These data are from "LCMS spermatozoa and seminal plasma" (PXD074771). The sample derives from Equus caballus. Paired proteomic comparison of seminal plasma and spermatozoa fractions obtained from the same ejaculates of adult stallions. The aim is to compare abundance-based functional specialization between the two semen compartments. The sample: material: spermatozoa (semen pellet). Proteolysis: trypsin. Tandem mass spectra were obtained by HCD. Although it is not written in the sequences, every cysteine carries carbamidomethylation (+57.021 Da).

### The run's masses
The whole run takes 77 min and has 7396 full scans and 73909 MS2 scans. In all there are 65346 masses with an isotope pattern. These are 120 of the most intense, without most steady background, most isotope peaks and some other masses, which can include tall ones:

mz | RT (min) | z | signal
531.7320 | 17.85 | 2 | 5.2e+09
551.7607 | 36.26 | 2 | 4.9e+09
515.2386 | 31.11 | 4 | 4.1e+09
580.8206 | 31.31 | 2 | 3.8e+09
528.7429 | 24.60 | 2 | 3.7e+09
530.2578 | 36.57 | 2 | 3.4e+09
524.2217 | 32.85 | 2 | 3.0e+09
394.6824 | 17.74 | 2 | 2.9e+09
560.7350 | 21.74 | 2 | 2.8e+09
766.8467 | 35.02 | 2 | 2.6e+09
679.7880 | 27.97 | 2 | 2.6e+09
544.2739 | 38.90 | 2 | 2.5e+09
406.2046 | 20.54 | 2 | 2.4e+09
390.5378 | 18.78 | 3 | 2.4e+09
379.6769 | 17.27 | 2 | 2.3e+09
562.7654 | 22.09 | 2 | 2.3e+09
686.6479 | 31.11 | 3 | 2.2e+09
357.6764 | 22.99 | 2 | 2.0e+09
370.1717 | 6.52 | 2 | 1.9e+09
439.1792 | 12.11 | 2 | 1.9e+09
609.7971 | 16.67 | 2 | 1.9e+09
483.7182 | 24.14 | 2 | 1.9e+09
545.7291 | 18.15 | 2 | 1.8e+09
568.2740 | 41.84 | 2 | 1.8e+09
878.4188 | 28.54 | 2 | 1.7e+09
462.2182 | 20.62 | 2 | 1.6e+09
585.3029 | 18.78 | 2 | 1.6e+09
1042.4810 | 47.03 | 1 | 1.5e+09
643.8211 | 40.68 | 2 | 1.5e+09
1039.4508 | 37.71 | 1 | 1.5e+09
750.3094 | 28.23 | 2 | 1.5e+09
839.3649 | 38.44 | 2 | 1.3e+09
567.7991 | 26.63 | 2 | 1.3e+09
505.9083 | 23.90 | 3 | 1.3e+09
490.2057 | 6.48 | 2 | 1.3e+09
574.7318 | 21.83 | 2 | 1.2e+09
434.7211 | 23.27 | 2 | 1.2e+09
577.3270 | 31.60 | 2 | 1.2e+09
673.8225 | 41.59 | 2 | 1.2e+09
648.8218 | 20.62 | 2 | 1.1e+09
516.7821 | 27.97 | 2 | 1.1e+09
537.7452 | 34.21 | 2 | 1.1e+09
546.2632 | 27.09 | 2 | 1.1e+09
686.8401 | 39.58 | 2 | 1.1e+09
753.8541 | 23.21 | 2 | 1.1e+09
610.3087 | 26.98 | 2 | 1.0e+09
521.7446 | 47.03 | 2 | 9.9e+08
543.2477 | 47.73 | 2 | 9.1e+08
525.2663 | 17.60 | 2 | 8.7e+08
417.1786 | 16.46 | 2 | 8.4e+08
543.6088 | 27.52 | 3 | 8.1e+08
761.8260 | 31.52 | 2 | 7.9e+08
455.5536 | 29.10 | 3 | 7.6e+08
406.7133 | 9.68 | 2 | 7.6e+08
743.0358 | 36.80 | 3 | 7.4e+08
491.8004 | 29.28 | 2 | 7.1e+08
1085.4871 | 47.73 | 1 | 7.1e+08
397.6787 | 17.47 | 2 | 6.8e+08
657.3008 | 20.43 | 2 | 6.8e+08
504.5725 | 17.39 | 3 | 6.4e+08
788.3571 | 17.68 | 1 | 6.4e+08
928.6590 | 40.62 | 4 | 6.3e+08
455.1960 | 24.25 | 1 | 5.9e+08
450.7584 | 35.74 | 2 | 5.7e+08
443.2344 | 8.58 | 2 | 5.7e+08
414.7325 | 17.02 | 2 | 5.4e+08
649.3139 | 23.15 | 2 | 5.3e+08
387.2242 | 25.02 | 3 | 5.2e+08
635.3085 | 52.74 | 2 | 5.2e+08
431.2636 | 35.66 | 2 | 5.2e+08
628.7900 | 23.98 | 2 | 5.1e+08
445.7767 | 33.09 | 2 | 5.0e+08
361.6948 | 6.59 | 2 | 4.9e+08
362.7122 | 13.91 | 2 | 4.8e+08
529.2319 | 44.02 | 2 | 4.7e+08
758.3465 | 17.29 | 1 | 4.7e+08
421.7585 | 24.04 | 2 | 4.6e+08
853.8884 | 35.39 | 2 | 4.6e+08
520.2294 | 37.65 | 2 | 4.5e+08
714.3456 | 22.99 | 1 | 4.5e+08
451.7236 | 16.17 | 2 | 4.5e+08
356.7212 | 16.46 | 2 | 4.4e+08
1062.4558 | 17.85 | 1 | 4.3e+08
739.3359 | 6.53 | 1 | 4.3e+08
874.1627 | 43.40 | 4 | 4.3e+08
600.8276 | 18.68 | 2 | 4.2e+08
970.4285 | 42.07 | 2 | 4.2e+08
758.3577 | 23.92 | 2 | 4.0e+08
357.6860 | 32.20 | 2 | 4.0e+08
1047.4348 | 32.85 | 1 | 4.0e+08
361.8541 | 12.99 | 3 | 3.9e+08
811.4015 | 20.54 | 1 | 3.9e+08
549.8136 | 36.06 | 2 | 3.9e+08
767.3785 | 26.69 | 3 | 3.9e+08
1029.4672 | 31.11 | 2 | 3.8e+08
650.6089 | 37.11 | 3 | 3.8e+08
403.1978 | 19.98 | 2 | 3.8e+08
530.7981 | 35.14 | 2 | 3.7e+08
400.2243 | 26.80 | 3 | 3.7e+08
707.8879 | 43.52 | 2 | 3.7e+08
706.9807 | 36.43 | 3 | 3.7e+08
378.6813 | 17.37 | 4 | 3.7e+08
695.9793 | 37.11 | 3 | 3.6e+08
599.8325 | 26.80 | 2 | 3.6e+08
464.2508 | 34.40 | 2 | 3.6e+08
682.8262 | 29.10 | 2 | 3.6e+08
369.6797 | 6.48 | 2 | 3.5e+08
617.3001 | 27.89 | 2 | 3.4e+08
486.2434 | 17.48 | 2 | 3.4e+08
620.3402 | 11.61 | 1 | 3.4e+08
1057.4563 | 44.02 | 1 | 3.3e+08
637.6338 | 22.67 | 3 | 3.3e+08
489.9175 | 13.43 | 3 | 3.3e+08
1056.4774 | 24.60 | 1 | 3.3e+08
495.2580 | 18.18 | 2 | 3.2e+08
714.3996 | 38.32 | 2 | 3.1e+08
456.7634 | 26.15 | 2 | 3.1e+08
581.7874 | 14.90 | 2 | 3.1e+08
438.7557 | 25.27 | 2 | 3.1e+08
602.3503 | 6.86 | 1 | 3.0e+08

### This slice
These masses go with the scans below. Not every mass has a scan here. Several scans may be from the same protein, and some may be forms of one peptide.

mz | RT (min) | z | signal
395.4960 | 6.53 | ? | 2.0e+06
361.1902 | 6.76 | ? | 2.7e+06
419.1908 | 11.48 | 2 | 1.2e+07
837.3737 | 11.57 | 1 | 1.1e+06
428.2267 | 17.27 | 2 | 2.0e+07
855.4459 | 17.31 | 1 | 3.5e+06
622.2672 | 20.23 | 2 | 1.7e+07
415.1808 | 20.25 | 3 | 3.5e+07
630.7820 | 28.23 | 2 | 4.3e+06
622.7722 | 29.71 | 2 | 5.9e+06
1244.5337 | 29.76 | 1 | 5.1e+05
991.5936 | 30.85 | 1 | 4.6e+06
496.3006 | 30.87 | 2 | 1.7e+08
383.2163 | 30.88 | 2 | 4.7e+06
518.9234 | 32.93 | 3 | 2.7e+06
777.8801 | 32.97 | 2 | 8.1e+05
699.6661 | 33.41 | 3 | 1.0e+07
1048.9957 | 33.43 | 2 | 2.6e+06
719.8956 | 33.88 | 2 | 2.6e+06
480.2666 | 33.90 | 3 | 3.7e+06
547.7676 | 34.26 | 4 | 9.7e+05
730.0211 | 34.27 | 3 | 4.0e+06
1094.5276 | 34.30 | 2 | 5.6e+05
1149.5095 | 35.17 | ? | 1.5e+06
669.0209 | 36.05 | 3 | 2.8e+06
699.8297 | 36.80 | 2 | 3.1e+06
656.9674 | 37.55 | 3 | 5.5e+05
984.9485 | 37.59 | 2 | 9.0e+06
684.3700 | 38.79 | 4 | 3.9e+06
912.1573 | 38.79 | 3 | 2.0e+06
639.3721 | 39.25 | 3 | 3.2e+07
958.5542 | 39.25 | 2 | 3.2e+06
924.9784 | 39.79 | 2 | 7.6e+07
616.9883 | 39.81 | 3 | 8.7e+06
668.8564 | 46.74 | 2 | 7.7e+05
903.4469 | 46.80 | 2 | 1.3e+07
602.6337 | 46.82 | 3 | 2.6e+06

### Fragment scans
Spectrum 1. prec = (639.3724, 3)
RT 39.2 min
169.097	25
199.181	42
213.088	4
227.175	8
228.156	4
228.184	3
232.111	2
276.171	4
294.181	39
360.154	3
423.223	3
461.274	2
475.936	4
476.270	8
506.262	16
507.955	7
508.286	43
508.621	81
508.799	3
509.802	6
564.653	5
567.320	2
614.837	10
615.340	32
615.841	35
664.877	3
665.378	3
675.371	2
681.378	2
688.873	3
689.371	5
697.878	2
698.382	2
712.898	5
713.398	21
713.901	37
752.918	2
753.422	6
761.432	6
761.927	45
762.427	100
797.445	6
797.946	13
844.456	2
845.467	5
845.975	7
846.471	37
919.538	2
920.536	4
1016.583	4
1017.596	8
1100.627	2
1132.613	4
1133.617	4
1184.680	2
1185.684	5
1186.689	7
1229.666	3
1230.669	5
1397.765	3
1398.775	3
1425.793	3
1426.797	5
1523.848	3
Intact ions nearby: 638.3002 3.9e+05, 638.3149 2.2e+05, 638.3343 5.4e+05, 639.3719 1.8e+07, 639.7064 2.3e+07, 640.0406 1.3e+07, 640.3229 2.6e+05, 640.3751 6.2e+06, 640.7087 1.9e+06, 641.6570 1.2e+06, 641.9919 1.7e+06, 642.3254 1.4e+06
Proposed peptides: {"LIPAPPLDRVPLQPDFK": "probable"}
Source protein: Lipocalin 2 (LCN2, A0A9L0SLH9)
Annotation: a2 = 199.181, y2 = 294.181, y4 = 506.262, b2 = 227.175, y15 2+ 13C = 845.975, y15 2+ = 845.467, y12 2+ = 712.898, y2-H2O = 276.171, y7 = 844.456, y13-NH3 2+ = 752.918

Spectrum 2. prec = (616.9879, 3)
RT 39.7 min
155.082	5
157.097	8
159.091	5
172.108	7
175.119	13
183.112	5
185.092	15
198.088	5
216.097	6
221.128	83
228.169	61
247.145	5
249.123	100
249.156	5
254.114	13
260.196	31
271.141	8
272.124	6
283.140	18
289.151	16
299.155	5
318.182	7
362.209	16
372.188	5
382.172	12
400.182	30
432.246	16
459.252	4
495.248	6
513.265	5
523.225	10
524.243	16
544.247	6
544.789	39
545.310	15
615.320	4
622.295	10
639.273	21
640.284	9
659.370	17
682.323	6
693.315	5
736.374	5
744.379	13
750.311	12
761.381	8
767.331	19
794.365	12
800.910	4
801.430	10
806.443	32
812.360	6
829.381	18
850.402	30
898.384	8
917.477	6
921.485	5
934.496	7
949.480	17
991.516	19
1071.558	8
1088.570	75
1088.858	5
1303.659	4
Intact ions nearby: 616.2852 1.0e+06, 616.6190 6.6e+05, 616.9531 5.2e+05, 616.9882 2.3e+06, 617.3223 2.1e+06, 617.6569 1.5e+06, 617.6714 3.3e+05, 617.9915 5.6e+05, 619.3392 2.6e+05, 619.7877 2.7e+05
Proposed peptides: {"TFIPSSQPGQFNLGDIK": "confident"}
Source protein: Lipocalin 2 (LCN2, A0A9L0SLH9)
Annotation: b2 = 249.123, a2 = 221.128, y10 = 1088.570, y10 2+ = 544.789, y7 = 806.443, y2 = 260.196, internal PSSQ = 400.182, y9 = 991.516, internal QPG = 283.140, y6 = 659.370, b3 = 362.209, y4 = 432.246, internal PS = 185.092, y14 2+ = 744.379, internal PSS-H2O = 254.114, y10-NH3 = 1071.558, internal PS-CO = 157.097, b7 = 761.381, y8 = 934.496, internal PSS = 272.124, internal SQ = 216.097, y8-NH3 = 917.477, internal PGQFN = 544.247, internal PG = 155.082, internal SQ-H2O = 198.088, y15 2+ = 800.910, b4 = 459.252, b6-H2O = 615.320, y12 = 1303.659

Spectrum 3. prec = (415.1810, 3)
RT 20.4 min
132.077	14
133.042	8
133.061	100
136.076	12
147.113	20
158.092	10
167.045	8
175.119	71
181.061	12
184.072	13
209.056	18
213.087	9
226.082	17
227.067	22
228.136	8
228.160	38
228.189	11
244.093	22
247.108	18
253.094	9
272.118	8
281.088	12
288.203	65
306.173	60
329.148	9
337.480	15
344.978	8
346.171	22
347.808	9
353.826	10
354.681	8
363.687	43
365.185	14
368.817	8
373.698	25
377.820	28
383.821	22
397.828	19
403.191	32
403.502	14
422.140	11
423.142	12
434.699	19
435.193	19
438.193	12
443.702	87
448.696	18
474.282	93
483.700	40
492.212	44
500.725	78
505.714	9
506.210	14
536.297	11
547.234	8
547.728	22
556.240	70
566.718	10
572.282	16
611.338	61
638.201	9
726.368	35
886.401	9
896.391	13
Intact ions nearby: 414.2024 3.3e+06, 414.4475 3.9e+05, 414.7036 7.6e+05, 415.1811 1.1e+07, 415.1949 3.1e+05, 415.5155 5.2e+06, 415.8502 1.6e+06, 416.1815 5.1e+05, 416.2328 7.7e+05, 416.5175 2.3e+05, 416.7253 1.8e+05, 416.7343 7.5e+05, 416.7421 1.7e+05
Proposed peptides: {"DQNCDHWIR": "confident"}
Source protein: Lipocalin 2 (LCN2, A0A9L0SLH9)
Annotation: y3 = 474.282, y6 2+ = 443.702, y7 2+ = 500.725, y1 = 175.119, y8-NH3 2+ = 556.240, y2 = 288.203, y4 = 611.338, y4 2+ = 306.173, y7-NH3 2+ = 492.212, y5 2+ = 363.687, y5 = 726.368, b2 = 244.093, b2-NH3 = 227.067, y6-H2O 2+ = 434.699, y6-NH3 2+ = 435.193, b2-H2O = 226.082, y1-NH3 = 158.092, internal DH = 253.094, y6 = 886.401, y5-H2O 2+ = 354.681, C(cam) immonium = 133.042

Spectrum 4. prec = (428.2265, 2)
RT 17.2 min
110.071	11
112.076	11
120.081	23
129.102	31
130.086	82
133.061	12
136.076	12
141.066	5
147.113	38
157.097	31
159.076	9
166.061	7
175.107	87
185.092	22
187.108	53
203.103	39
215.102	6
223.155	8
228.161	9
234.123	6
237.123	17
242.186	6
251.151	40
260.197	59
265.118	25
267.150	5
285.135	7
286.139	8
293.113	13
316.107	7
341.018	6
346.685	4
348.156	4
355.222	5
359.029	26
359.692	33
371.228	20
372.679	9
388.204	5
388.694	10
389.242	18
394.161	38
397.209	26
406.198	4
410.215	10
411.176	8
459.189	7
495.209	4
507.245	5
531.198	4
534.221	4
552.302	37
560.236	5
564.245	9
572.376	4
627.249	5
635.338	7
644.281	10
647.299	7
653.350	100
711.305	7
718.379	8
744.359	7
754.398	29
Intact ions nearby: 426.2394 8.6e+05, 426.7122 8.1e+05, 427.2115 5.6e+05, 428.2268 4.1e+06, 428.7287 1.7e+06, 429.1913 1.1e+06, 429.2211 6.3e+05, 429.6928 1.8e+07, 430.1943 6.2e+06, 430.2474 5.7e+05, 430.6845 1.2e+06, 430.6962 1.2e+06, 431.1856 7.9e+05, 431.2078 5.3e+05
Proposed peptides: {"TTTYELK": "confident"}
Source protein: Lipocalin 2 (LCN2, A0A9L0SLH9)
Annotation: y5 = 653.350, a2 = 175.107, y1-NH3 = 130.086, y2 = 260.197, b2 = 203.103, y1 = 147.113, internal TYE = 394.161, y4 = 552.302, y1-H2O = 129.102, y6 = 754.398, internal TY = 265.118, b2-H2O = 185.092, y3-H2O = 371.228, y3 = 389.242, internal TY-CO = 237.123, internal YE = 293.113, Y immonium = 136.076, b3-H2O = 286.139, y5-H2O = 635.338, y2-H2O = 242.186, internal TYEL = 507.245, internal YEL = 406.198, internal TTYE = 495.209

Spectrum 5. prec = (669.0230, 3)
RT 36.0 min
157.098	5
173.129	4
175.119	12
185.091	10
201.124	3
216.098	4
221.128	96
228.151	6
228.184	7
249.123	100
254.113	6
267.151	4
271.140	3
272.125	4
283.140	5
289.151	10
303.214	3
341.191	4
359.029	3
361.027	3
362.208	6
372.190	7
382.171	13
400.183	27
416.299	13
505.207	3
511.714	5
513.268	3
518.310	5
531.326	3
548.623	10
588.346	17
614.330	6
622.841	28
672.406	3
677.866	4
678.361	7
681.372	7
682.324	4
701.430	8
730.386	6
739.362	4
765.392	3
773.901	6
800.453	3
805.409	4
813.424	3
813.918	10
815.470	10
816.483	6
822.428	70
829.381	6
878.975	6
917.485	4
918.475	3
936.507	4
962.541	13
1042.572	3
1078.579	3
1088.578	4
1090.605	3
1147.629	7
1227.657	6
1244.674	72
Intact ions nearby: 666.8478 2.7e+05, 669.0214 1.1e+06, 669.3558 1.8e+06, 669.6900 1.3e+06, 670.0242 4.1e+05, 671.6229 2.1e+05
Against scan 2, this peptide measures about 156.11 Da heavier. The peaks in common include scan 2's b2 and b3. Moved by the same mass: that scan's y2 to 416.299 (y3 here), y4 to 588.346 (y5 here), y6 to 815.470 (y7 here), y7 to 962.541 (y8 here), y8 to 1090.605 (y9 here).
Proposed peptides: {"TFIPSSQPGQFNLGDIKR": "confident"}
Source protein: Lipocalin 2 (LCN2, A0A9L0SLH9)
Annotation: b2 = 249.123, a2 = 221.128, y11 = 1244.674, y15 2+ = 822.428, y11 2+ = 622.841, internal PSSQ = 400.183, y5 = 588.346, y8 = 962.541, y3 = 416.299, y1 = 175.119, y7 = 815.470, y15-NH3 2+ = 813.918, internal PS = 185.091, y15 3+ = 548.623, y6 = 701.430, y10 = 1147.629, y12-NH3 2+ = 678.361, y16 2+ = 878.975, b3 = 362.208, y11-NH3 = 1227.657, y11-NH3 2+ = 614.330, y13 2+ = 730.386, internal PSS-H2O = 254.113, y14 2+ = 773.901, internal PS-CO = 157.098, internal QPG = 283.140, internal PSS = 272.125, internal SQ = 216.098, y12-H2O 2+ = 677.866, y2 = 303.214, y9 = 1090.605, y14-NH3 2+ = 765.392, y15-H2O 2+ = 813.424, y4 = 531.326

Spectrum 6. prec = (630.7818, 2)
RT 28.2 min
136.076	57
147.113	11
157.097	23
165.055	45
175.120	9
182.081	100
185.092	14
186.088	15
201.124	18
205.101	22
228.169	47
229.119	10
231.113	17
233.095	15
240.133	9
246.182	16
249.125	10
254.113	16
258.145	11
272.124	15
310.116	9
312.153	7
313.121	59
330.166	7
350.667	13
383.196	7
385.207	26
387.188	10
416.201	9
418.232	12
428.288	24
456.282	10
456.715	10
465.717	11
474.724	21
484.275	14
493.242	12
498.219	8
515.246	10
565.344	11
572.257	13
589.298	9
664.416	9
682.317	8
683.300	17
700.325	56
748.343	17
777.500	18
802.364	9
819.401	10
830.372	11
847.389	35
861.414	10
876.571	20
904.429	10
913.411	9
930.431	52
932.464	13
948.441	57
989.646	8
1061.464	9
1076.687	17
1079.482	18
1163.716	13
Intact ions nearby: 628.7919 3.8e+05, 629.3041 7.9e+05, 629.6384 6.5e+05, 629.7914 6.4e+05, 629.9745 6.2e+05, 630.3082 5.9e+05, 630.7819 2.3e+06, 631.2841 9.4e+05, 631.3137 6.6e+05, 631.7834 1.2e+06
Proposed peptides: {"KEEQGQFTMY": "confident"}
Source protein: Lipocalin 2 (LCN2, A0A9L0SLH9)
Annotation: y1 = 182.081, y2 = 313.121, Y immonium = 136.076, b8 = 948.441, b6 = 700.325, b8-H2O = 930.431, b7 = 847.389, internal TM-CO = 205.101, b8 2+ = 474.724, b9 = 1079.482, b6-NH3 = 683.300, internal FT-H2O = 231.113, internal QG = 186.088, internal TM = 233.095, b6 2+ = 350.667, b7-NH3 = 830.372, b8-H2O 2+ = 465.717, b2 = 258.145, internal FT = 249.125, b4 = 515.246, b3 = 387.188, a7 = 819.401, b2-H2O = 240.133, b9-H2O = 1061.464, b6-H2O = 682.317, b4-NH3 = 498.219

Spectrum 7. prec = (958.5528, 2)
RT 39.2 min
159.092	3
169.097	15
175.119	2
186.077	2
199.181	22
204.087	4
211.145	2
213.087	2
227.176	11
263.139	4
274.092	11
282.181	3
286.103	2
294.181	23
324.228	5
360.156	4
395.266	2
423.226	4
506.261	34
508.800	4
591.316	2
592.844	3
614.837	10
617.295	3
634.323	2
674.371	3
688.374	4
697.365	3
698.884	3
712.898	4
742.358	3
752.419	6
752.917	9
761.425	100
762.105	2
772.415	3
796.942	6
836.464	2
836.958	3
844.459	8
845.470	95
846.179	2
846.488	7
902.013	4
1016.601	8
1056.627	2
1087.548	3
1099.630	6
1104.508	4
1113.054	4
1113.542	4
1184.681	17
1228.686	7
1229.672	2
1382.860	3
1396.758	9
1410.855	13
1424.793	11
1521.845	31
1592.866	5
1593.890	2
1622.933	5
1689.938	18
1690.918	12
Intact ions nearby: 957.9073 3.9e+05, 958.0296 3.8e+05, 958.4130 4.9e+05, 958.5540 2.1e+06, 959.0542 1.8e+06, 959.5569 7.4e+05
Same neutral mass as scan 1, at another charge and at about the same time. Recurring here: that scan's b2, y2, y4, y7, y12 2+ and y15 2+.
Proposed peptides: {"LIPAPPLDRVPLQPDFK": "confident"}
Source protein: Lipocalin 2 (LCN2, A0A9L0SLH9)
Annotation: y13 2+ = 761.425, y15 2+ = 845.470, y4 = 506.261, y13 = 1521.845, y2 = 294.181, a2 = 199.181, y15 = 1689.938, internal PA = 169.097, b13 = 1410.855, b2 = 227.176, y12 = 1424.793, y13-NH3 2+ = 752.917, y7 = 844.459, y14 2+ = 796.942, y9 = 1099.630, y13-H2O 2+ = 752.419, b15 = 1622.933, y14 = 1592.866, b3 = 324.228, y16 2+ = 902.013, internal PDF = 360.156, y12 2+ = 712.898, internal PPLD = 423.226, y15-NH3 2+ = 836.958, internal IPA = 282.181, y5-NH3 = 617.295, a13 = 1382.860, internal PD = 213.087, b4 = 395.266, internal IP = 211.145, internal PAPPLD = 591.316, y15-H2O 2+ = 836.464, y5 = 634.323

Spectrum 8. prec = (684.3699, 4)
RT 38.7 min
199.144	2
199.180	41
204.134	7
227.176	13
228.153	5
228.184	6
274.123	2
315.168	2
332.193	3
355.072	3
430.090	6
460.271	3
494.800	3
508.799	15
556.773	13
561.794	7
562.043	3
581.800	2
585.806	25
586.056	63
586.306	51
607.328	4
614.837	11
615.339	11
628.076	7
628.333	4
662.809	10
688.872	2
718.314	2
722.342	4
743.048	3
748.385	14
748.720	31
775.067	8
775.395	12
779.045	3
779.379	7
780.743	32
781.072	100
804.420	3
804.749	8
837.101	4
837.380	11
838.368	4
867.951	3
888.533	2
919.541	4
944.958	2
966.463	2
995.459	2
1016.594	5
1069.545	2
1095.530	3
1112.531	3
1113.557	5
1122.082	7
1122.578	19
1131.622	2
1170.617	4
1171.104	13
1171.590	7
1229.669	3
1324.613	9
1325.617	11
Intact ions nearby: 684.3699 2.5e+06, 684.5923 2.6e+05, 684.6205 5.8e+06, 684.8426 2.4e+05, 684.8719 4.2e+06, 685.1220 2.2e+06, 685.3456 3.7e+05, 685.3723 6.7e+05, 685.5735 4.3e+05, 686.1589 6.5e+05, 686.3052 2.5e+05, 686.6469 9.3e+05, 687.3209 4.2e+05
Compared with scan 1, the neutral mass is about 818.36 Da heavier. Shared peaks include that scan's b2. Shifted by that mass, divided by the ion's charge: that scan's y2 to 1112.531 (y9 here), y4 to 1324.613 (y11 here), y12 2+ to 1122.082 (y19 2+ here).
Proposed peptides: {"LIPAPPLDRVPLQPDFKDDQFQGK": "probable"}
Source protein: Lipocalin 2 (LCN2, A0A9L0SLH9)
Annotation: a2 = 199.180, y20 3+ = 780.743, y19 3+ 13C = 748.720, y19 3+ = 748.385, y9 2+ = 556.773, b2 = 227.176, y11 13C = 1325.617, y7 = 837.380, y11 2+ = 662.809, y11 = 1324.613, y21 3+ 13C = 804.749, y19 2+ = 1122.082, y2 = 204.134, y19-NH3 2+ = 1113.557, y5 = 607.328, y6 = 722.342, y20 2+ = 1170.617, y9 = 1112.531, y9-NH3 = 1095.530, y3 = 332.193, y21 3+ = 804.420, y3-NH3 = 315.168, y12-NH3 2+ = 718.314

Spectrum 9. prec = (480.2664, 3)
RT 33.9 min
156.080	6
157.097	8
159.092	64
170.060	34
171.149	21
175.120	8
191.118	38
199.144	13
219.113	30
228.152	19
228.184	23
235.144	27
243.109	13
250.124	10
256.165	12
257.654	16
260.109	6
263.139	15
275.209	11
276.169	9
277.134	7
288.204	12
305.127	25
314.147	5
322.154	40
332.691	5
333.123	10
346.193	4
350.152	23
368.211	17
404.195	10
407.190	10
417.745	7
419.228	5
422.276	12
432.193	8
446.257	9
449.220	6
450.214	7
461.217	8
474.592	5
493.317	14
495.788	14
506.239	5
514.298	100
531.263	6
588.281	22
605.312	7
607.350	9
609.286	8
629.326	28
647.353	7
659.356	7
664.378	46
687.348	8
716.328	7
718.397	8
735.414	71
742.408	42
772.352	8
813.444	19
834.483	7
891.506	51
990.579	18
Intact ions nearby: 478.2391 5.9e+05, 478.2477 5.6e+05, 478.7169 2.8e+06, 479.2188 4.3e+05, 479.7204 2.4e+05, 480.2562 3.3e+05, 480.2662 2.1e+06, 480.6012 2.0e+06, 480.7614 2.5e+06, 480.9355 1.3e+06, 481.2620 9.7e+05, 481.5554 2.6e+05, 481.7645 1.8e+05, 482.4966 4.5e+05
Proposed peptides: {"WYVVGVAGNAFKK": "confident"}
Source protein: Lipocalin 2 (LCN2, A0A9L0SLH9)
Annotation: y7 = 735.414, W immonium = 159.092, y9 = 891.506, y6 = 664.378, a2 = 322.154, b2 = 350.152, y10 = 990.579, y7 2+ = 368.211, y4 = 493.317, y10 2+ = 495.788, internal AGN = 243.109, internal VVG = 256.165, y3 = 422.276, y2 = 275.209, y9 2+ = 446.257, y5 = 607.350, y7-NH3 = 718.397, y8 = 834.483, b5 = 605.312, y8 2+ = 417.745, y6-NH3 = 647.353, b3 = 449.220, parent-NH3 3+ = 474.592, y6 2+ = 332.691, internal AGNA = 314.147, internal YVVG = 419.228
Likely also present: FAIDPELR/2 at m/z 480.76, with y1 = 175.120, b2 = 219.113, y2 = 288.204, y4 = 514.298, y5 = 629.326, y6 = 742.408, y7 = 813.444

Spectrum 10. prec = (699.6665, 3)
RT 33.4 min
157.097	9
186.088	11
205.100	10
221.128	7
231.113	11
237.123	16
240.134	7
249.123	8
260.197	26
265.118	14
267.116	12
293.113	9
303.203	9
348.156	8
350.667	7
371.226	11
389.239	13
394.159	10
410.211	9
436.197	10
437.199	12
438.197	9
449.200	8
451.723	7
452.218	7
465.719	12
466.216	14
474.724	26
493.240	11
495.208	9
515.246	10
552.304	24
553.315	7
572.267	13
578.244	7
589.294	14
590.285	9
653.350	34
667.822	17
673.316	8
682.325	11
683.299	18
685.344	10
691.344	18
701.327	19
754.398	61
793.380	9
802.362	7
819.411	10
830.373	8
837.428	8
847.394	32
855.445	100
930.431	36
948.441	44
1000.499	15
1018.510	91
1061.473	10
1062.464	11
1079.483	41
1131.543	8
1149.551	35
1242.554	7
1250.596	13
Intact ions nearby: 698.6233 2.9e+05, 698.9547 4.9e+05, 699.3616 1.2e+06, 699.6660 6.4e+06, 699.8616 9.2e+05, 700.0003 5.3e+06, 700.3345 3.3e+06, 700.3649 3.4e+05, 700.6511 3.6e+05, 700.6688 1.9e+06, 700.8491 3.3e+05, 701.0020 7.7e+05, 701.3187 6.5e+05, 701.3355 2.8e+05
Against scan 6, this peptide measures about 836.43 Da heavier. Recurring here: scan 6's b4, b6 2+, b7, b8, b8 2+ and b9. Shifted by that mass: scan 6's y1 to 1018.510 (y8 here), y2 to 1149.551 (y9 here).
Proposed peptides: {"KEEQGQFTMYTTTYELK": "confident"}
Source protein: Lipocalin 2 (LCN2, A0A9L0SLH9)
Annotation: y7 = 855.445, y8 = 1018.510, y6 = 754.398, b8 = 948.441, b9 = 1079.483, b8-H2O = 930.431, y9 = 1149.551, y5 = 653.350, b7 = 847.394, b8 2+ = 474.724, y2 = 260.197, y4 = 552.304, b6-NH3 = 683.299, internal YT-CO = 237.123, y8-H2O = 1000.499, internal YT = 265.118, b8-NH3 2+ = 466.216, y3 = 389.239, b5 = 572.267, y10 = 1250.596, b8-H2O 2+ = 465.719, b9-NH3 = 1062.464, y3-H2O = 371.226, internal QG = 186.088, internal TYE = 394.159, b4 = 515.246, b9-H2O = 1061.473, internal TTYE = 495.208, internal YE = 293.113, b7-NH3 = 830.373, y9-H2O = 1131.543, b4-H2O 2+ = 249.123, y7-H2O = 837.428, b10 = 1242.554, b6 2+ = 350.667, b2-H2O = 240.134

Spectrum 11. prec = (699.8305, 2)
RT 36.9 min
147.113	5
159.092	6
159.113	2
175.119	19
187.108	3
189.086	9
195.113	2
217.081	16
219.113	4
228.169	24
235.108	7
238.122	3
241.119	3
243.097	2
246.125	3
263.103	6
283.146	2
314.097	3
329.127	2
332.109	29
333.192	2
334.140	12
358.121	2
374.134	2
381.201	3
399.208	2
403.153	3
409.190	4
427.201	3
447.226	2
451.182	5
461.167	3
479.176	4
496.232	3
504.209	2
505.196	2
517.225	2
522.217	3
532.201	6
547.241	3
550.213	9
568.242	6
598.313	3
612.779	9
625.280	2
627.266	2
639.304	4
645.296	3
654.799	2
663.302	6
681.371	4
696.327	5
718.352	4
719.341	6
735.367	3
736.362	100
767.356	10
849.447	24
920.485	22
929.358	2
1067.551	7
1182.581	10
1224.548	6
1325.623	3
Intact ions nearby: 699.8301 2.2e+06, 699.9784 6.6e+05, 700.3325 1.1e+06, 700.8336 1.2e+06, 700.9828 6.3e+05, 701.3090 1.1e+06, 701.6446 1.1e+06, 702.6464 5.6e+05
Proposed peptides: {"SEDFALPSYVDR": "confident"}
Source protein: Cytochrome c oxidase subunit 4 isoform 1, mitochondrial (COX4I1, F6ZKC8)
Annotation: y6 = 736.362, b3 = 332.109, y7 = 849.447, y8 = 920.485, y1 = 175.119, b2 = 217.081, internal DFA = 334.140, y10 = 1182.581, b5 = 550.213, a2 = 189.086, y9 = 1067.551, internal DF-CO = 235.108, b5-H2O = 532.201, y6-NH3 = 719.341, internal DF = 263.103, b11 = 1224.548, b6 = 663.302, a4 = 451.182, y6-H2O = 718.352, y5 = 639.304, b4 = 479.176, internal FA = 219.113, b4-H2O = 461.167, a5 = 522.217, b6-H2O = 645.296, b3-H2O = 314.097, internal DFAL = 447.226

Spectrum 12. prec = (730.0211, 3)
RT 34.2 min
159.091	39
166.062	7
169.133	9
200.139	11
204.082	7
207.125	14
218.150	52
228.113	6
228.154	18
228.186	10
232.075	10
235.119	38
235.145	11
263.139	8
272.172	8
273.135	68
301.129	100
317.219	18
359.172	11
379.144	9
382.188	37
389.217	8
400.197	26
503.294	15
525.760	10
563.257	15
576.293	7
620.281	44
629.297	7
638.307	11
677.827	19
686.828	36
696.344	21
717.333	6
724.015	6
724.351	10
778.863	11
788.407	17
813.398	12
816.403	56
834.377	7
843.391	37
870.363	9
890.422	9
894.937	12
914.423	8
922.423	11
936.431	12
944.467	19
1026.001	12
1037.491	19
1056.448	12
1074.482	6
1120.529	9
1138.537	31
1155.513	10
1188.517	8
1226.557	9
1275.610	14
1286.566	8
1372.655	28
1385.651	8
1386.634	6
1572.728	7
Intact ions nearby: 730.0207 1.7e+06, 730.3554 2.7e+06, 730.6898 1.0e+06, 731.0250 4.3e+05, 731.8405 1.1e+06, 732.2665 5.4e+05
Proposed peptides: {"HYVYGPVPHTFEEEWVAK": "confident"}
Source protein: Cytochrome c oxidase subunit 4 isoform 1, mitochondrial (COX4I1, F6ZKC8)
Annotation: b2 = 301.129, a2 = 273.135, b7 = 816.403, y2 = 218.150, b5 = 620.281, W immonium = 159.091, internal PH = 235.119, b14 2+ = 843.391, b3-H2O = 382.188, y11 2+ = 686.828, y9 = 1138.537, y11 = 1372.655, b3 = 400.197, y16 2+ = 944.467, y8 = 1037.491, y11-H2O 2+ = 677.827, y3 = 317.219, a7 = 788.407, b4 = 563.257, y4 = 503.294, internal PH-CO = 207.125, y10 = 1275.610, b15 2+ = 936.431, y15 2+ = 894.937, y17 2+ = 1026.001, y14 2+ = 813.398, y2-H2O = 200.139, b6 2+ = 359.172, y10 2+ = 638.307, b13 2+ = 778.863, internal YV-CO = 235.145, b9 2+ = 525.760, parent-NH3 3+ = 724.351, y7 = 890.422, y9-H2O = 1120.529, internal YV = 263.139, b14-H2O 2+ = 834.377, y10-H2O 2+ = 629.297, b10 2+ = 576.293, b6 = 717.333, parent-H2O 3+ = 724.015

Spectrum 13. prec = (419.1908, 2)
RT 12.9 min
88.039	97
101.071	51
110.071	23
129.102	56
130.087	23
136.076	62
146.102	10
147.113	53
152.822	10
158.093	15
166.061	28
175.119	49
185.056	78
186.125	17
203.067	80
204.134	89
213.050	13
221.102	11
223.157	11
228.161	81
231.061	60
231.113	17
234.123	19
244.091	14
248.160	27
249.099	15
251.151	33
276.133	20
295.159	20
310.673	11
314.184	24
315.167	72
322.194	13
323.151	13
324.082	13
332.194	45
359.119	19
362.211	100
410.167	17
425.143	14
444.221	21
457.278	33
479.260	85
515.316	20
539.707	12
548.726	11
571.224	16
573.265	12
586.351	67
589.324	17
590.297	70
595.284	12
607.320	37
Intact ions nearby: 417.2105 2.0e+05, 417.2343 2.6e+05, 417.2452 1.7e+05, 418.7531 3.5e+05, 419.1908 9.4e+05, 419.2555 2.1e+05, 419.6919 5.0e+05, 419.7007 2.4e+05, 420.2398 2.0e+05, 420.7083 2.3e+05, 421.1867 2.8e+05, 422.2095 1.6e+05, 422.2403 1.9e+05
Relative to scan 8, this peptide measures about 1897.08 Da lighter. Shared peaks include that scan's y2, y3 and y5.
Proposed peptides: {"DDQFQGK": "confident"}
Source protein: Lipocalin 2 (LCN2, A0A9L0SLH9)
Annotation: a1 = 88.039, y2 = 204.134, y4 = 479.260, a2 = 203.067, y3-NH3 = 315.167, y5-NH3 = 590.297, b2 = 231.061, y1-H2O = 129.102, y1 = 147.113, Q immonium = 101.071, y3 = 332.194, y5 = 607.320, y3-H2O = 314.184, y1-NH3 = 130.087, internal QF = 276.133, b3 = 359.119, y2-H2O = 186.125, internal DQ = 244.091, b2-H2O = 213.050

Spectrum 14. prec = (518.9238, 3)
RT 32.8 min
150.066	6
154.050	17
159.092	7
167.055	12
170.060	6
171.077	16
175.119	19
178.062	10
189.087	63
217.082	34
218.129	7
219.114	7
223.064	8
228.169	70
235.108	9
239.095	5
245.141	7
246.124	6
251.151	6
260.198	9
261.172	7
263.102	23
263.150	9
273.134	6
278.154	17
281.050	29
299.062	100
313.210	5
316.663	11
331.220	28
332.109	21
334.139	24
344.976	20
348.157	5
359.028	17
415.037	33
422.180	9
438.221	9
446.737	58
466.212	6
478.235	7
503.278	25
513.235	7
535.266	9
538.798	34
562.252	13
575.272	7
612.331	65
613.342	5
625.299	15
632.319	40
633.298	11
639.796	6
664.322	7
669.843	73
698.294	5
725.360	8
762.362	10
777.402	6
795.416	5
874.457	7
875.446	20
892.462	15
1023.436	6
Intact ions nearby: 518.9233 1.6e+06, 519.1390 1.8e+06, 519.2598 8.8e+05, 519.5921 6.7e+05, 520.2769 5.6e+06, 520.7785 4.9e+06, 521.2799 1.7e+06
Compared with scan 11, this peptide measures about 156.10 Da heavier. The peaks in common include that scan's b2, b3 and y1. Shifted by that mass: scan 11's y5 to 795.416 (y6 here), y6 to 892.462 (y7 here).
Proposed peptides: {"SEDFALPSYVDRR": "confident"}
Source protein: Cytochrome c oxidase subunit 4 isoform 1, mitochondrial (COX4I1, F6ZKC8)
Annotation: y11 2+ = 669.843, y10 2+ = 612.331, a2 = 189.087, y7 2+ = 446.737, y9 2+ = 538.798, b2 = 217.082, y2 = 331.220, y8 2+ = 503.278, internal DFA = 334.139, internal DF = 263.102, b3 = 332.109, y7-NH3 = 875.446, y1 = 175.119, y7 = 892.462, internal PSYVD = 562.252, internal DF-CO = 235.108, y7-NH3 2+ = 438.221, y12-H2O 2+ = 725.360, internal FA = 219.114, y7-H2O = 874.457, y6-H2O = 777.402, y6 = 795.416, y2-H2O = 313.210, internal PSY = 348.157

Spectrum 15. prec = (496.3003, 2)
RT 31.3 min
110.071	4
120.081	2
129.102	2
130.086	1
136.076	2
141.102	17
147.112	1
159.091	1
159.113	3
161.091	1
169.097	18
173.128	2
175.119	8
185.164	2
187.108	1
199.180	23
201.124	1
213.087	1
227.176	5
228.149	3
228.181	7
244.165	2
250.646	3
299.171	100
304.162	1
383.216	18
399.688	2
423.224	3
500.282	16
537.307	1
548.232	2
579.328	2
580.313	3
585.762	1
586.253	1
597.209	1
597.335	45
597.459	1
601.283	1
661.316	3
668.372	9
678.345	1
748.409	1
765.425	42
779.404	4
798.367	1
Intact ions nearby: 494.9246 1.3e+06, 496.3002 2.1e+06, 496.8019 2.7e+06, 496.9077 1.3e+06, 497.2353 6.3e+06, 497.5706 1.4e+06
Compared with scan 7, the neutral mass is about 924.51 Da lighter. Recurring here: scan 7's b2. Shifted by that mass, divided by the ion's charge: that scan's y9 to 175.119 (y1 here), y12 to 500.282 (y4 here), y12 2+ to 250.646 (y4 2+ here), y13 to 597.335 (y5 here), y13 2+ to 299.171 (y5 2+ here).
Proposed peptides: {"LIPAPPLDR": "confident"}
Source protein: Lipocalin 2 (LCN2, A0A9L0SLH9)
Annotation: y5 2+ = 299.171, y5 = 597.335, y7 = 765.425, a2 = 199.180, internal PA = 169.097, y7 2+ = 383.216, internal PA-CO = 141.102, y4 = 500.282, y6 = 668.372, y1 = 175.119, b2 = 227.176, y5-NH3 = 580.313, internal PPLD = 423.224, y4 2+ = 250.646, y5-H2O = 579.328

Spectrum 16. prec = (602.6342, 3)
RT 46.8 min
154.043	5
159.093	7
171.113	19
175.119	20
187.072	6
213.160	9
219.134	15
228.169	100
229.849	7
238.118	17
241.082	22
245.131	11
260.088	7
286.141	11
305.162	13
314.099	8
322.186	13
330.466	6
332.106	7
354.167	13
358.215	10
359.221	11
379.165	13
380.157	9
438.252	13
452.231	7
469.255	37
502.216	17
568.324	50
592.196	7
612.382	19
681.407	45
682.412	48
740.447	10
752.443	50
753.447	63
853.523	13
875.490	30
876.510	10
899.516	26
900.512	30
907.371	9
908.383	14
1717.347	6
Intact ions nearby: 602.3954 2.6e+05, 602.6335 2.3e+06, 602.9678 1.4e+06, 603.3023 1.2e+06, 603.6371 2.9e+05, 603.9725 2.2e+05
Proposed peptides: {"VADTDYNQFAIVFFR": "confident"}
Source protein: Lipocalin 2 (LCN2, A0A9L0SLH9)
Annotation: y4 = 568.324, y6 = 752.443, y5 = 681.407, y3 = 469.255, y7 = 899.516, y1 = 175.119, b2 = 171.113, b5 = 502.216, y2-NH3 = 305.162, y2 = 322.186, b3 = 286.141, b8 = 907.371, internal DTD-H2O = 314.099, y3-NH3 = 452.231, internal DTD = 332.106

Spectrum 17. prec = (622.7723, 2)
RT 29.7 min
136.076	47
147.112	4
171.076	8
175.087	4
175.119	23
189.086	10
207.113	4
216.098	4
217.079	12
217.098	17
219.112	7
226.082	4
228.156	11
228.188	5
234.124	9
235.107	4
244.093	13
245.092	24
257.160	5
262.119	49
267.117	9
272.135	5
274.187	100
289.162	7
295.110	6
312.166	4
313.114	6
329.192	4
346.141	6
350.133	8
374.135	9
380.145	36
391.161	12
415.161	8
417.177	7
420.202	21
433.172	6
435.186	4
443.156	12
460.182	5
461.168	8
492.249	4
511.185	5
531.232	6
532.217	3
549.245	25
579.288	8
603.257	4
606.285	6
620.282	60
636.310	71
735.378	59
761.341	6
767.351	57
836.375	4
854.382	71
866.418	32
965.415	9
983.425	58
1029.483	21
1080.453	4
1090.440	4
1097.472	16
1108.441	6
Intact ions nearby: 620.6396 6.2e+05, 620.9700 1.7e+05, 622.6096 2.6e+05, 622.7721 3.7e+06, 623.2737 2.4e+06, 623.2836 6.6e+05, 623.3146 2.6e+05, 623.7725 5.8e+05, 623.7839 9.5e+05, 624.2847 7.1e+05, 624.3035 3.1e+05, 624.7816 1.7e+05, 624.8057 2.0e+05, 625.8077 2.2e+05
Proposed peptides: {"FNESFAEMNR": "confident"}
Source protein: Cytochrome c oxidase subunit 4 isoform 1, mitochondrial (COX4I1, F6ZKC8)
Annotation: y7 = 854.382, y5 = 620.282, y8 = 983.425, y6 = 767.351, b2 = 262.119, y4 = 549.245, b2-NH3 = 245.092, y1 = 175.119, y3 = 420.202, internal SF-H2O = 217.098, y9 = 1097.472, internal NE = 244.093, b3 = 391.161, y8-H2O = 965.415, a2 = 234.124, b3-NH3 = 374.135, b4-NH3 = 461.168, internal FA = 219.112, y2 = 289.162, y4-H2O = 531.232, b4-H2O = 460.182, y2-NH3 = 272.135, internal ESFA = 435.186, internal SF = 235.107, y5-NH3 = 603.257, internal NE-CO = 216.098, y7-H2O = 836.375, internal SF-CO = 207.113, internal NE-H2O = 226.082, y4-NH3 = 532.217
Likely also present: TDYMVGSYGPR/2 at m/z 623.28, with y3 = 329.192, b3 = 380.145, b4 = 511.185, y5 = 579.288, y6 = 636.310, y7 = 735.378, y8 = 866.418, y9 = 1029.483

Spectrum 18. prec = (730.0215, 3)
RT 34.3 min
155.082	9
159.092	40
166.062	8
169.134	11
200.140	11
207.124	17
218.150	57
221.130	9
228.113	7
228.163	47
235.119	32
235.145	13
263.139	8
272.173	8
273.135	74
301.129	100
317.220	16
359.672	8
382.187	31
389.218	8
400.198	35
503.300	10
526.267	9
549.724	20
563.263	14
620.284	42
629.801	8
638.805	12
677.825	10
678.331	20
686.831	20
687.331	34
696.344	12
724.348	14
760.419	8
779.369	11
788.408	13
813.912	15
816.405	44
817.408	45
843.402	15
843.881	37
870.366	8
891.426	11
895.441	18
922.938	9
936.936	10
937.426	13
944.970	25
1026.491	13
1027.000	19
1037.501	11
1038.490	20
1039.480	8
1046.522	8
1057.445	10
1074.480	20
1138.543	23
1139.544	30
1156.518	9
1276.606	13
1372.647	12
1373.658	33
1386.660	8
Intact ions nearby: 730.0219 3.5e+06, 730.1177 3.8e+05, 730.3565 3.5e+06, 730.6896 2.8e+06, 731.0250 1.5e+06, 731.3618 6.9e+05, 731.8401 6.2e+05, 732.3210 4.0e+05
The same precursor as scan 12 and at about the same time. Shared peaks include that scan's b7, y2, y3, y4, y8, y9, y11 and y11 2+.
Proposed peptides: {"HYVYGPVPHTFEEEWVAK": "confident"}
Source protein: Cytochrome c oxidase subunit 4 isoform 1, mitochondrial (COX4I1, F6ZKC8)
Annotation: b2 = 301.129, a2 = 273.135, y2 = 218.150, b7 13C = 817.408, b7 = 816.405, b5 = 620.284, W immonium = 159.092, b3 = 400.198, internal PH = 235.119, b3-H2O = 382.187, y9 13C = 1139.544, y9 = 1138.543, y11 2+ = 686.831, b8-H2O = 895.441, internal PH-CO = 207.124, y3 = 317.220, parent-NH3 3+ = 724.348, b4 = 563.263, internal YV-CO = 235.145, a7 = 788.408, y11 = 1372.647, y8 = 1037.501, y2-H2O = 200.140, y4 = 503.300, y11-H2O 2+ = 677.825, internal GP = 155.082, internal YV = 263.139

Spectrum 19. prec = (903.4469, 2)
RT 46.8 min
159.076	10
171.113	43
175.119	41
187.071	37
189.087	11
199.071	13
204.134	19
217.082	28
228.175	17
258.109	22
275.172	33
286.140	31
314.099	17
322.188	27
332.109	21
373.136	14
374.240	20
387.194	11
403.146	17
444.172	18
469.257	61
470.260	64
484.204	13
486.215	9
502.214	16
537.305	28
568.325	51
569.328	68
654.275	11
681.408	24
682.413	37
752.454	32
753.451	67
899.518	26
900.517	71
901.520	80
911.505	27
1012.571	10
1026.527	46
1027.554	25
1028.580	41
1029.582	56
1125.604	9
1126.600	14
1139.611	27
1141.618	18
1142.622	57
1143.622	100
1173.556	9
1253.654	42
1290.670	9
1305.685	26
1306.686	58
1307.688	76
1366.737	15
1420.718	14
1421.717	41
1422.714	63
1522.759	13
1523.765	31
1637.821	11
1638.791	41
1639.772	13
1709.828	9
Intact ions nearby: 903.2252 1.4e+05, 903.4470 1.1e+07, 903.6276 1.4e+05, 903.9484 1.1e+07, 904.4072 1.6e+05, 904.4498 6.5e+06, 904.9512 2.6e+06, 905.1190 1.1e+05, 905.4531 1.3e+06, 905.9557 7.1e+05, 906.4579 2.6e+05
The same neutral mass as scan 16, at another charge and at about the same time. The peaks in common include that scan's b3, b5, y1, y2, y3, y4, y5 and y7.
Proposed peptides: {"VADTDYNQFAIVFFR": "confident"}
Source protein: Lipocalin 2 (LCN2, A0A9L0SLH9)
Annotation: y3 = 469.257, y4 = 568.325, b2 = 171.113, y1 = 175.119, b3 = 286.140, y2 = 322.188, y7 = 899.518, y5 = 681.408, internal DTD = 332.109, y9 = 1141.618, internal ADTD = 403.146, internal DTD-H2O = 314.099, b5 = 502.214, b5-H2O = 484.204

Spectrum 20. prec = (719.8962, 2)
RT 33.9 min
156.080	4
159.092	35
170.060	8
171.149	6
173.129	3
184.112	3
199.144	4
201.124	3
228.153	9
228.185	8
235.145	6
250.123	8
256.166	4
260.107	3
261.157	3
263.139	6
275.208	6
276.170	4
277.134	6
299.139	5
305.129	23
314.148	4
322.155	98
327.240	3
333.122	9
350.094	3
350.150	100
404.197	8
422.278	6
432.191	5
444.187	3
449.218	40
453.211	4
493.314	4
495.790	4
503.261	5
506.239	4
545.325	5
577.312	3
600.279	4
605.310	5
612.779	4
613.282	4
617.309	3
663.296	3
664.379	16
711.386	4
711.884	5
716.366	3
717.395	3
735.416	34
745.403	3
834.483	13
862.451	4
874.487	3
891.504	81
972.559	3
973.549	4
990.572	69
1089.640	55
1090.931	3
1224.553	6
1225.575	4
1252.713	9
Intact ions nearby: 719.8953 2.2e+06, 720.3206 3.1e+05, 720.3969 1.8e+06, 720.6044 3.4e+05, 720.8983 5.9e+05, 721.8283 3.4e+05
The same neutral mass as scan 9, at another charge and at about the same time. Shared peaks include that scan's y3, y4, y6, y7, y8, y9, y10 and y10 2+.
Proposed peptides: {"WYVVGVAGNAFKK": "confident"}
Source protein: Lipocalin 2 (LCN2, A0A9L0SLH9)
Annotation: b2 = 350.150, a2 = 322.155, y9 = 891.504, y10 = 990.572, y11 = 1089.640, b3 = 449.218, W immonium = 159.092, y7 = 735.416, y6 = 664.379, y8 = 834.483, y12 = 1252.713, internal YV = 263.139, y2 = 275.208, y3 = 422.278, internal VV-CO = 171.149, internal YV-CO = 235.145, y11 2+ = 545.325, parent-NH3 2+ 13C = 711.884, b5 = 605.310, internal VVG = 256.166, internal FK = 276.170, y10 2+ = 495.790, internal AGNA = 314.148, y10-NH3 = 973.549, parent-NH3 2+ = 711.386, internal VV = 199.144, y4 = 493.314, y9-NH3 = 874.487, a5 = 577.312

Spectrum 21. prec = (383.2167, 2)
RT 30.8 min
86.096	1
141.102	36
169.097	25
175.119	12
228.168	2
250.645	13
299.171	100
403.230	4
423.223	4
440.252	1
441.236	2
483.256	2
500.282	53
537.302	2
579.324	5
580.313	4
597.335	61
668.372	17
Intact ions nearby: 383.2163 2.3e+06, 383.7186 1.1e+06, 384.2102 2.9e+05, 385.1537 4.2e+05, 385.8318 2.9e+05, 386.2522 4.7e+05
Compared with scan 15, this peptide measures about 226.17 Da lighter. The two peak together, so the shorter may have broken off the longer in the ion source. Recurring here: scan 15's y1, y4, y4 2+, y5, y5 2+ and y6.
Proposed peptides: {"PAPPLDR": "probable"}
Source protein: Lipocalin 2 (LCN2, A0A9L0SLH9)
Annotation: y5 2+ = 299.171, y5 = 597.335, y4 = 500.282, a2 = 141.102, b2 = 169.097, y6 = 668.372, y4 2+ = 250.645, y1 = 175.119, y5-H2O = 579.324, internal PPLD = 423.223, y3 = 403.230, y5-NH3 = 580.313, y4-NH3 = 483.256, L/I immonium = 86.096

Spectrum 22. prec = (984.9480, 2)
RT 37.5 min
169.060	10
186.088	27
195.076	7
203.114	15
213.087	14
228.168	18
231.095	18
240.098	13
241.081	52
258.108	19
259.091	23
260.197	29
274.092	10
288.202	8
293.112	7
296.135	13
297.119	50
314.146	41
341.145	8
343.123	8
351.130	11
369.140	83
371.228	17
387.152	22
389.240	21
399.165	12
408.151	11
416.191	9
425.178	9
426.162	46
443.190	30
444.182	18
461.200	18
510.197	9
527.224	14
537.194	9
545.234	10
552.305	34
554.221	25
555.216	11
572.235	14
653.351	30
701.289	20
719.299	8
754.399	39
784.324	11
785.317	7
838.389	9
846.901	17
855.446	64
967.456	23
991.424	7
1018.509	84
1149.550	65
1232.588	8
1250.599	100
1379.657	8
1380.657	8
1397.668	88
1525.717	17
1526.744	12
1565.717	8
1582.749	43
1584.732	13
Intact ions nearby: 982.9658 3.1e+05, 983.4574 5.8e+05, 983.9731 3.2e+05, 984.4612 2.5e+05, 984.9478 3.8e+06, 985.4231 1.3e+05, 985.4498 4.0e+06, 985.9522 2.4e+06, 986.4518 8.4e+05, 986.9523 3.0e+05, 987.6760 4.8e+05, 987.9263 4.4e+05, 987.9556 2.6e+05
Against scan 10, the neutral mass is about 128.10 Da lighter. Recurring here: that scan's y3, y4, y5, y6, y7, y8, y9 and y10. Shifted by that mass: that scan's b4 to 387.152 (b3 here), b7 to 719.299 (b6 here).
Proposed peptides: {"EEQGQFTMYTTTYELK": "confident"}
Source protein: Lipocalin 2 (LCN2, A0A9L0SLH9)
Annotation: y10 = 1250.599, y11 = 1397.668, y8 = 1018.509, b3-H2O = 369.140, y9 = 1149.550, y7 = 855.446, b2-H2O = 241.081, b4-H2O = 426.162, y13 = 1582.749, internal QGQ = 314.146, y6 = 754.399, y4 = 552.305, internal EQGQ = 443.190, y5 = 653.351, y2 = 260.197, internal QG = 186.088, b5-H2O = 554.221, b2 = 259.091, b3 = 387.152, y3 = 389.240, b6-H2O = 701.289, internal EQ = 258.108, a2 = 231.095, y3-H2O = 371.228, y12 = 1525.717, y14-H2O 2+ = 846.901, b5 = 572.235, internal EQ-H2O = 240.098, y11-H2O 13C = 1380.657, y11-H2O = 1379.657, y13-NH3 = 1565.717, y10-H2O = 1232.588, b6 = 719.299, internal YE = 293.112

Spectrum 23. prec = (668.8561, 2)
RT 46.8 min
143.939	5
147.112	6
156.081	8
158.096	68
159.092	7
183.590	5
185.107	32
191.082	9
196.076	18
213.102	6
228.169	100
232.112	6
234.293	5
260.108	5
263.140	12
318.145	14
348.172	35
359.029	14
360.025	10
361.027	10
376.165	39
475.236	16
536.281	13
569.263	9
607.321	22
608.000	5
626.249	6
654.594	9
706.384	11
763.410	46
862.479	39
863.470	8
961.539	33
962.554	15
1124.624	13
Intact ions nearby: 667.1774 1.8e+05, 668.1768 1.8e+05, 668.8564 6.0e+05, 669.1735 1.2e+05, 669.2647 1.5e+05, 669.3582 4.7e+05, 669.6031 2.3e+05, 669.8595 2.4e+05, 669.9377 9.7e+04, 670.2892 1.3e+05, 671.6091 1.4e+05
Proposed peptides: {"[Delta:H(2)C(2)]-WYVVGVAGNAFK": "likely"}
Source protein: Lipocalin 2 (LCN2, A0A9L0SLH9), if the peptide is right
Annotation: y8 = 763.410, y9 = 862.479, b2 = 376.165, a2 = 348.172, y10 = 961.539, a1 = 185.107, y6 = 607.321, b3 = 475.236, y11 = 1124.624, y5 = 536.281, internal YV = 263.140, y7 = 706.384, W immonium = 159.092, b1 = 213.102, y1 = 147.112

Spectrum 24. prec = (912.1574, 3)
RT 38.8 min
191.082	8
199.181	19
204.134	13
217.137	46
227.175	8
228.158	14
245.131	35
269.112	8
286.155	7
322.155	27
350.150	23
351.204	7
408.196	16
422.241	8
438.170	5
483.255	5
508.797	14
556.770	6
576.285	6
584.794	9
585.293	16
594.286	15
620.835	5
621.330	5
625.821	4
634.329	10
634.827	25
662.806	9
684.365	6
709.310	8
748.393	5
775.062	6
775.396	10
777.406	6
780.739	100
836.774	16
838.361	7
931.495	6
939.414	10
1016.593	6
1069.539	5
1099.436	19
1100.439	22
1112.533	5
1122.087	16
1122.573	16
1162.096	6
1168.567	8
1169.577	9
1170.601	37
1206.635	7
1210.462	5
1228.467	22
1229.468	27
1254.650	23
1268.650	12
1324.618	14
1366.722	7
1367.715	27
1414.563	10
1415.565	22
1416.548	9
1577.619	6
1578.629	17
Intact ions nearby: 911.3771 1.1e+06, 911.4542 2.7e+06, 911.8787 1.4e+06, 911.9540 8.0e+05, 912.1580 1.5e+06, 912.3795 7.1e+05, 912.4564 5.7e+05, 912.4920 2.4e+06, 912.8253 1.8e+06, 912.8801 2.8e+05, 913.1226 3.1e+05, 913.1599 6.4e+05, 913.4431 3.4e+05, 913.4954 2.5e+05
The same neutral mass as scan 8, in a different charge state and at about the same time. Shared peaks include that scan's b2, y2, y9, y9 2+, y11, y11 2+, y19 2+ and y20 2+.
Proposed peptides: {"LIPAPPLDRVPLQPDFKDDQFQGK": "probable"}
Source protein: Lipocalin 2 (LCN2, A0A9L0SLH9)
Annotation: y20 2+ = 1170.601, y22 2+ = 1254.650, a2 = 199.181, y19 2+ = 1122.087, y11 = 1324.618, y2 = 204.134, y11 2+ = 662.806, b2 = 227.175, y20-NH3 2+ = 1162.096, y9 2+ = 556.770, y9 = 1112.533
Likely also present: MIYWECTEDGDAFGK/2 at m/z 911.38, with b2 = 245.131, y3 = 351.204, b3 = 408.196, y4 = 422.241, y6 = 594.286, y7 = 709.310, y8 = 838.361, y10 = 1099.436, b9 = 1228.467, y12 = 1414.563, y13 = 1577.619

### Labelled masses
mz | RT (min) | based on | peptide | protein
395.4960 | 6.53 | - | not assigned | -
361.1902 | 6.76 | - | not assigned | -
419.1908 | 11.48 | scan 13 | DDQFQGK | LCN2
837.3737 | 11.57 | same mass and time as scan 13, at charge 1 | DDQFQGK | LCN2
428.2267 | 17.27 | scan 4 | TTTYELK | LCN2
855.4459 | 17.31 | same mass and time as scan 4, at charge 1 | TTTYELK | LCN2
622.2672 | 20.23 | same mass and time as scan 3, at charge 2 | DQNCDHWIR | LCN2
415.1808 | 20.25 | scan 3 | DQNCDHWIR | LCN2
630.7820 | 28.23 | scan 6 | KEEQGQFTMY | LCN2
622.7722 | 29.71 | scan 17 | FNESFAEMNR | COX4I1
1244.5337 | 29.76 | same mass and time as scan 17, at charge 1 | FNESFAEMNR | COX4I1
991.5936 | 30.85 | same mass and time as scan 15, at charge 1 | LIPAPPLDR | LCN2
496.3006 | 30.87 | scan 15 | LIPAPPLDR | LCN2
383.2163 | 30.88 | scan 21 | PAPPLDR | LCN2
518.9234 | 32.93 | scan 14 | SEDFALPSYVDRR | COX4I1
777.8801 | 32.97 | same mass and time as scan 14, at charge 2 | SEDFALPSYVDRR | COX4I1
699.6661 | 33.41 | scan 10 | KEEQGQFTMYTTTYELK | LCN2
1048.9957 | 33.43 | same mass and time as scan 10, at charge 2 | KEEQGQFTMYTTTYELK | LCN2
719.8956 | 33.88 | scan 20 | WYVVGVAGNAFKK | LCN2
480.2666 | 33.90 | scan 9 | WYVVGVAGNAFKK | LCN2
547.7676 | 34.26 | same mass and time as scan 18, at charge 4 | HYVYGPVPHTFEEEWVAK | COX4I1
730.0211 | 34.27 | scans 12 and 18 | HYVYGPVPHTFEEEWVAK | COX4I1
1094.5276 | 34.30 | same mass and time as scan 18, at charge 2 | HYVYGPVPHTFEEEWVAK | COX4I1
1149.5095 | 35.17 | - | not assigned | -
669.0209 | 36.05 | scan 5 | TFIPSSQPGQFNLGDIKR | LCN2
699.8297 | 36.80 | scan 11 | SEDFALPSYVDR | COX4I1
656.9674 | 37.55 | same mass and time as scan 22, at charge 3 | EEQGQFTMYTTTYELK | LCN2
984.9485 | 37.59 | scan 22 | EEQGQFTMYTTTYELK | LCN2
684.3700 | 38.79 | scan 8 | LIPAPPLDRVPLQPDFKDDQFQGK | LCN2
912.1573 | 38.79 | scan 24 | LIPAPPLDRVPLQPDFKDDQFQGK | LCN2
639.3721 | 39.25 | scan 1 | LIPAPPLDRVPLQPDFK | LCN2
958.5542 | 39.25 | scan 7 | LIPAPPLDRVPLQPDFK | LCN2
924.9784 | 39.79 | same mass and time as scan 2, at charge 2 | TFIPSSQPGQFNLGDIK | LCN2
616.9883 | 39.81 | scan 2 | TFIPSSQPGQFNLGDIK | LCN2
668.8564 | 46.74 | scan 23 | [Delta:H(2)C(2)]-WYVVGVAGNAFK (uncertain) | LCN2, if the peptide is right
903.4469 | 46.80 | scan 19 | VADTDYNQFAIVFFR | LCN2
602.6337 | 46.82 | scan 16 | VADTDYNQFAIVFFR | LCN2

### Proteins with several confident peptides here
- Scans 1, 2, 3, 4, 5, 6, 7, 8, 9, 10, 13, 15, 16, 19, 20, 21, 22 and 24: 14 peptides of Lipocalin 2 (LCN2, A0A9L0SLH9). These scans cover residues 135-187, 201-227 and 238-252 of its 307 residues. Scan 23 may belong here too.
- Scans 11, 12, 14, 17 and 18: 4 peptides of Cytochrome c oxidase subunit 4 isoform 1, mitochondrial (COX4I1, F6ZKC8). These scans cover residues 186-198, 242-251 and 279-296 of its 325 residues.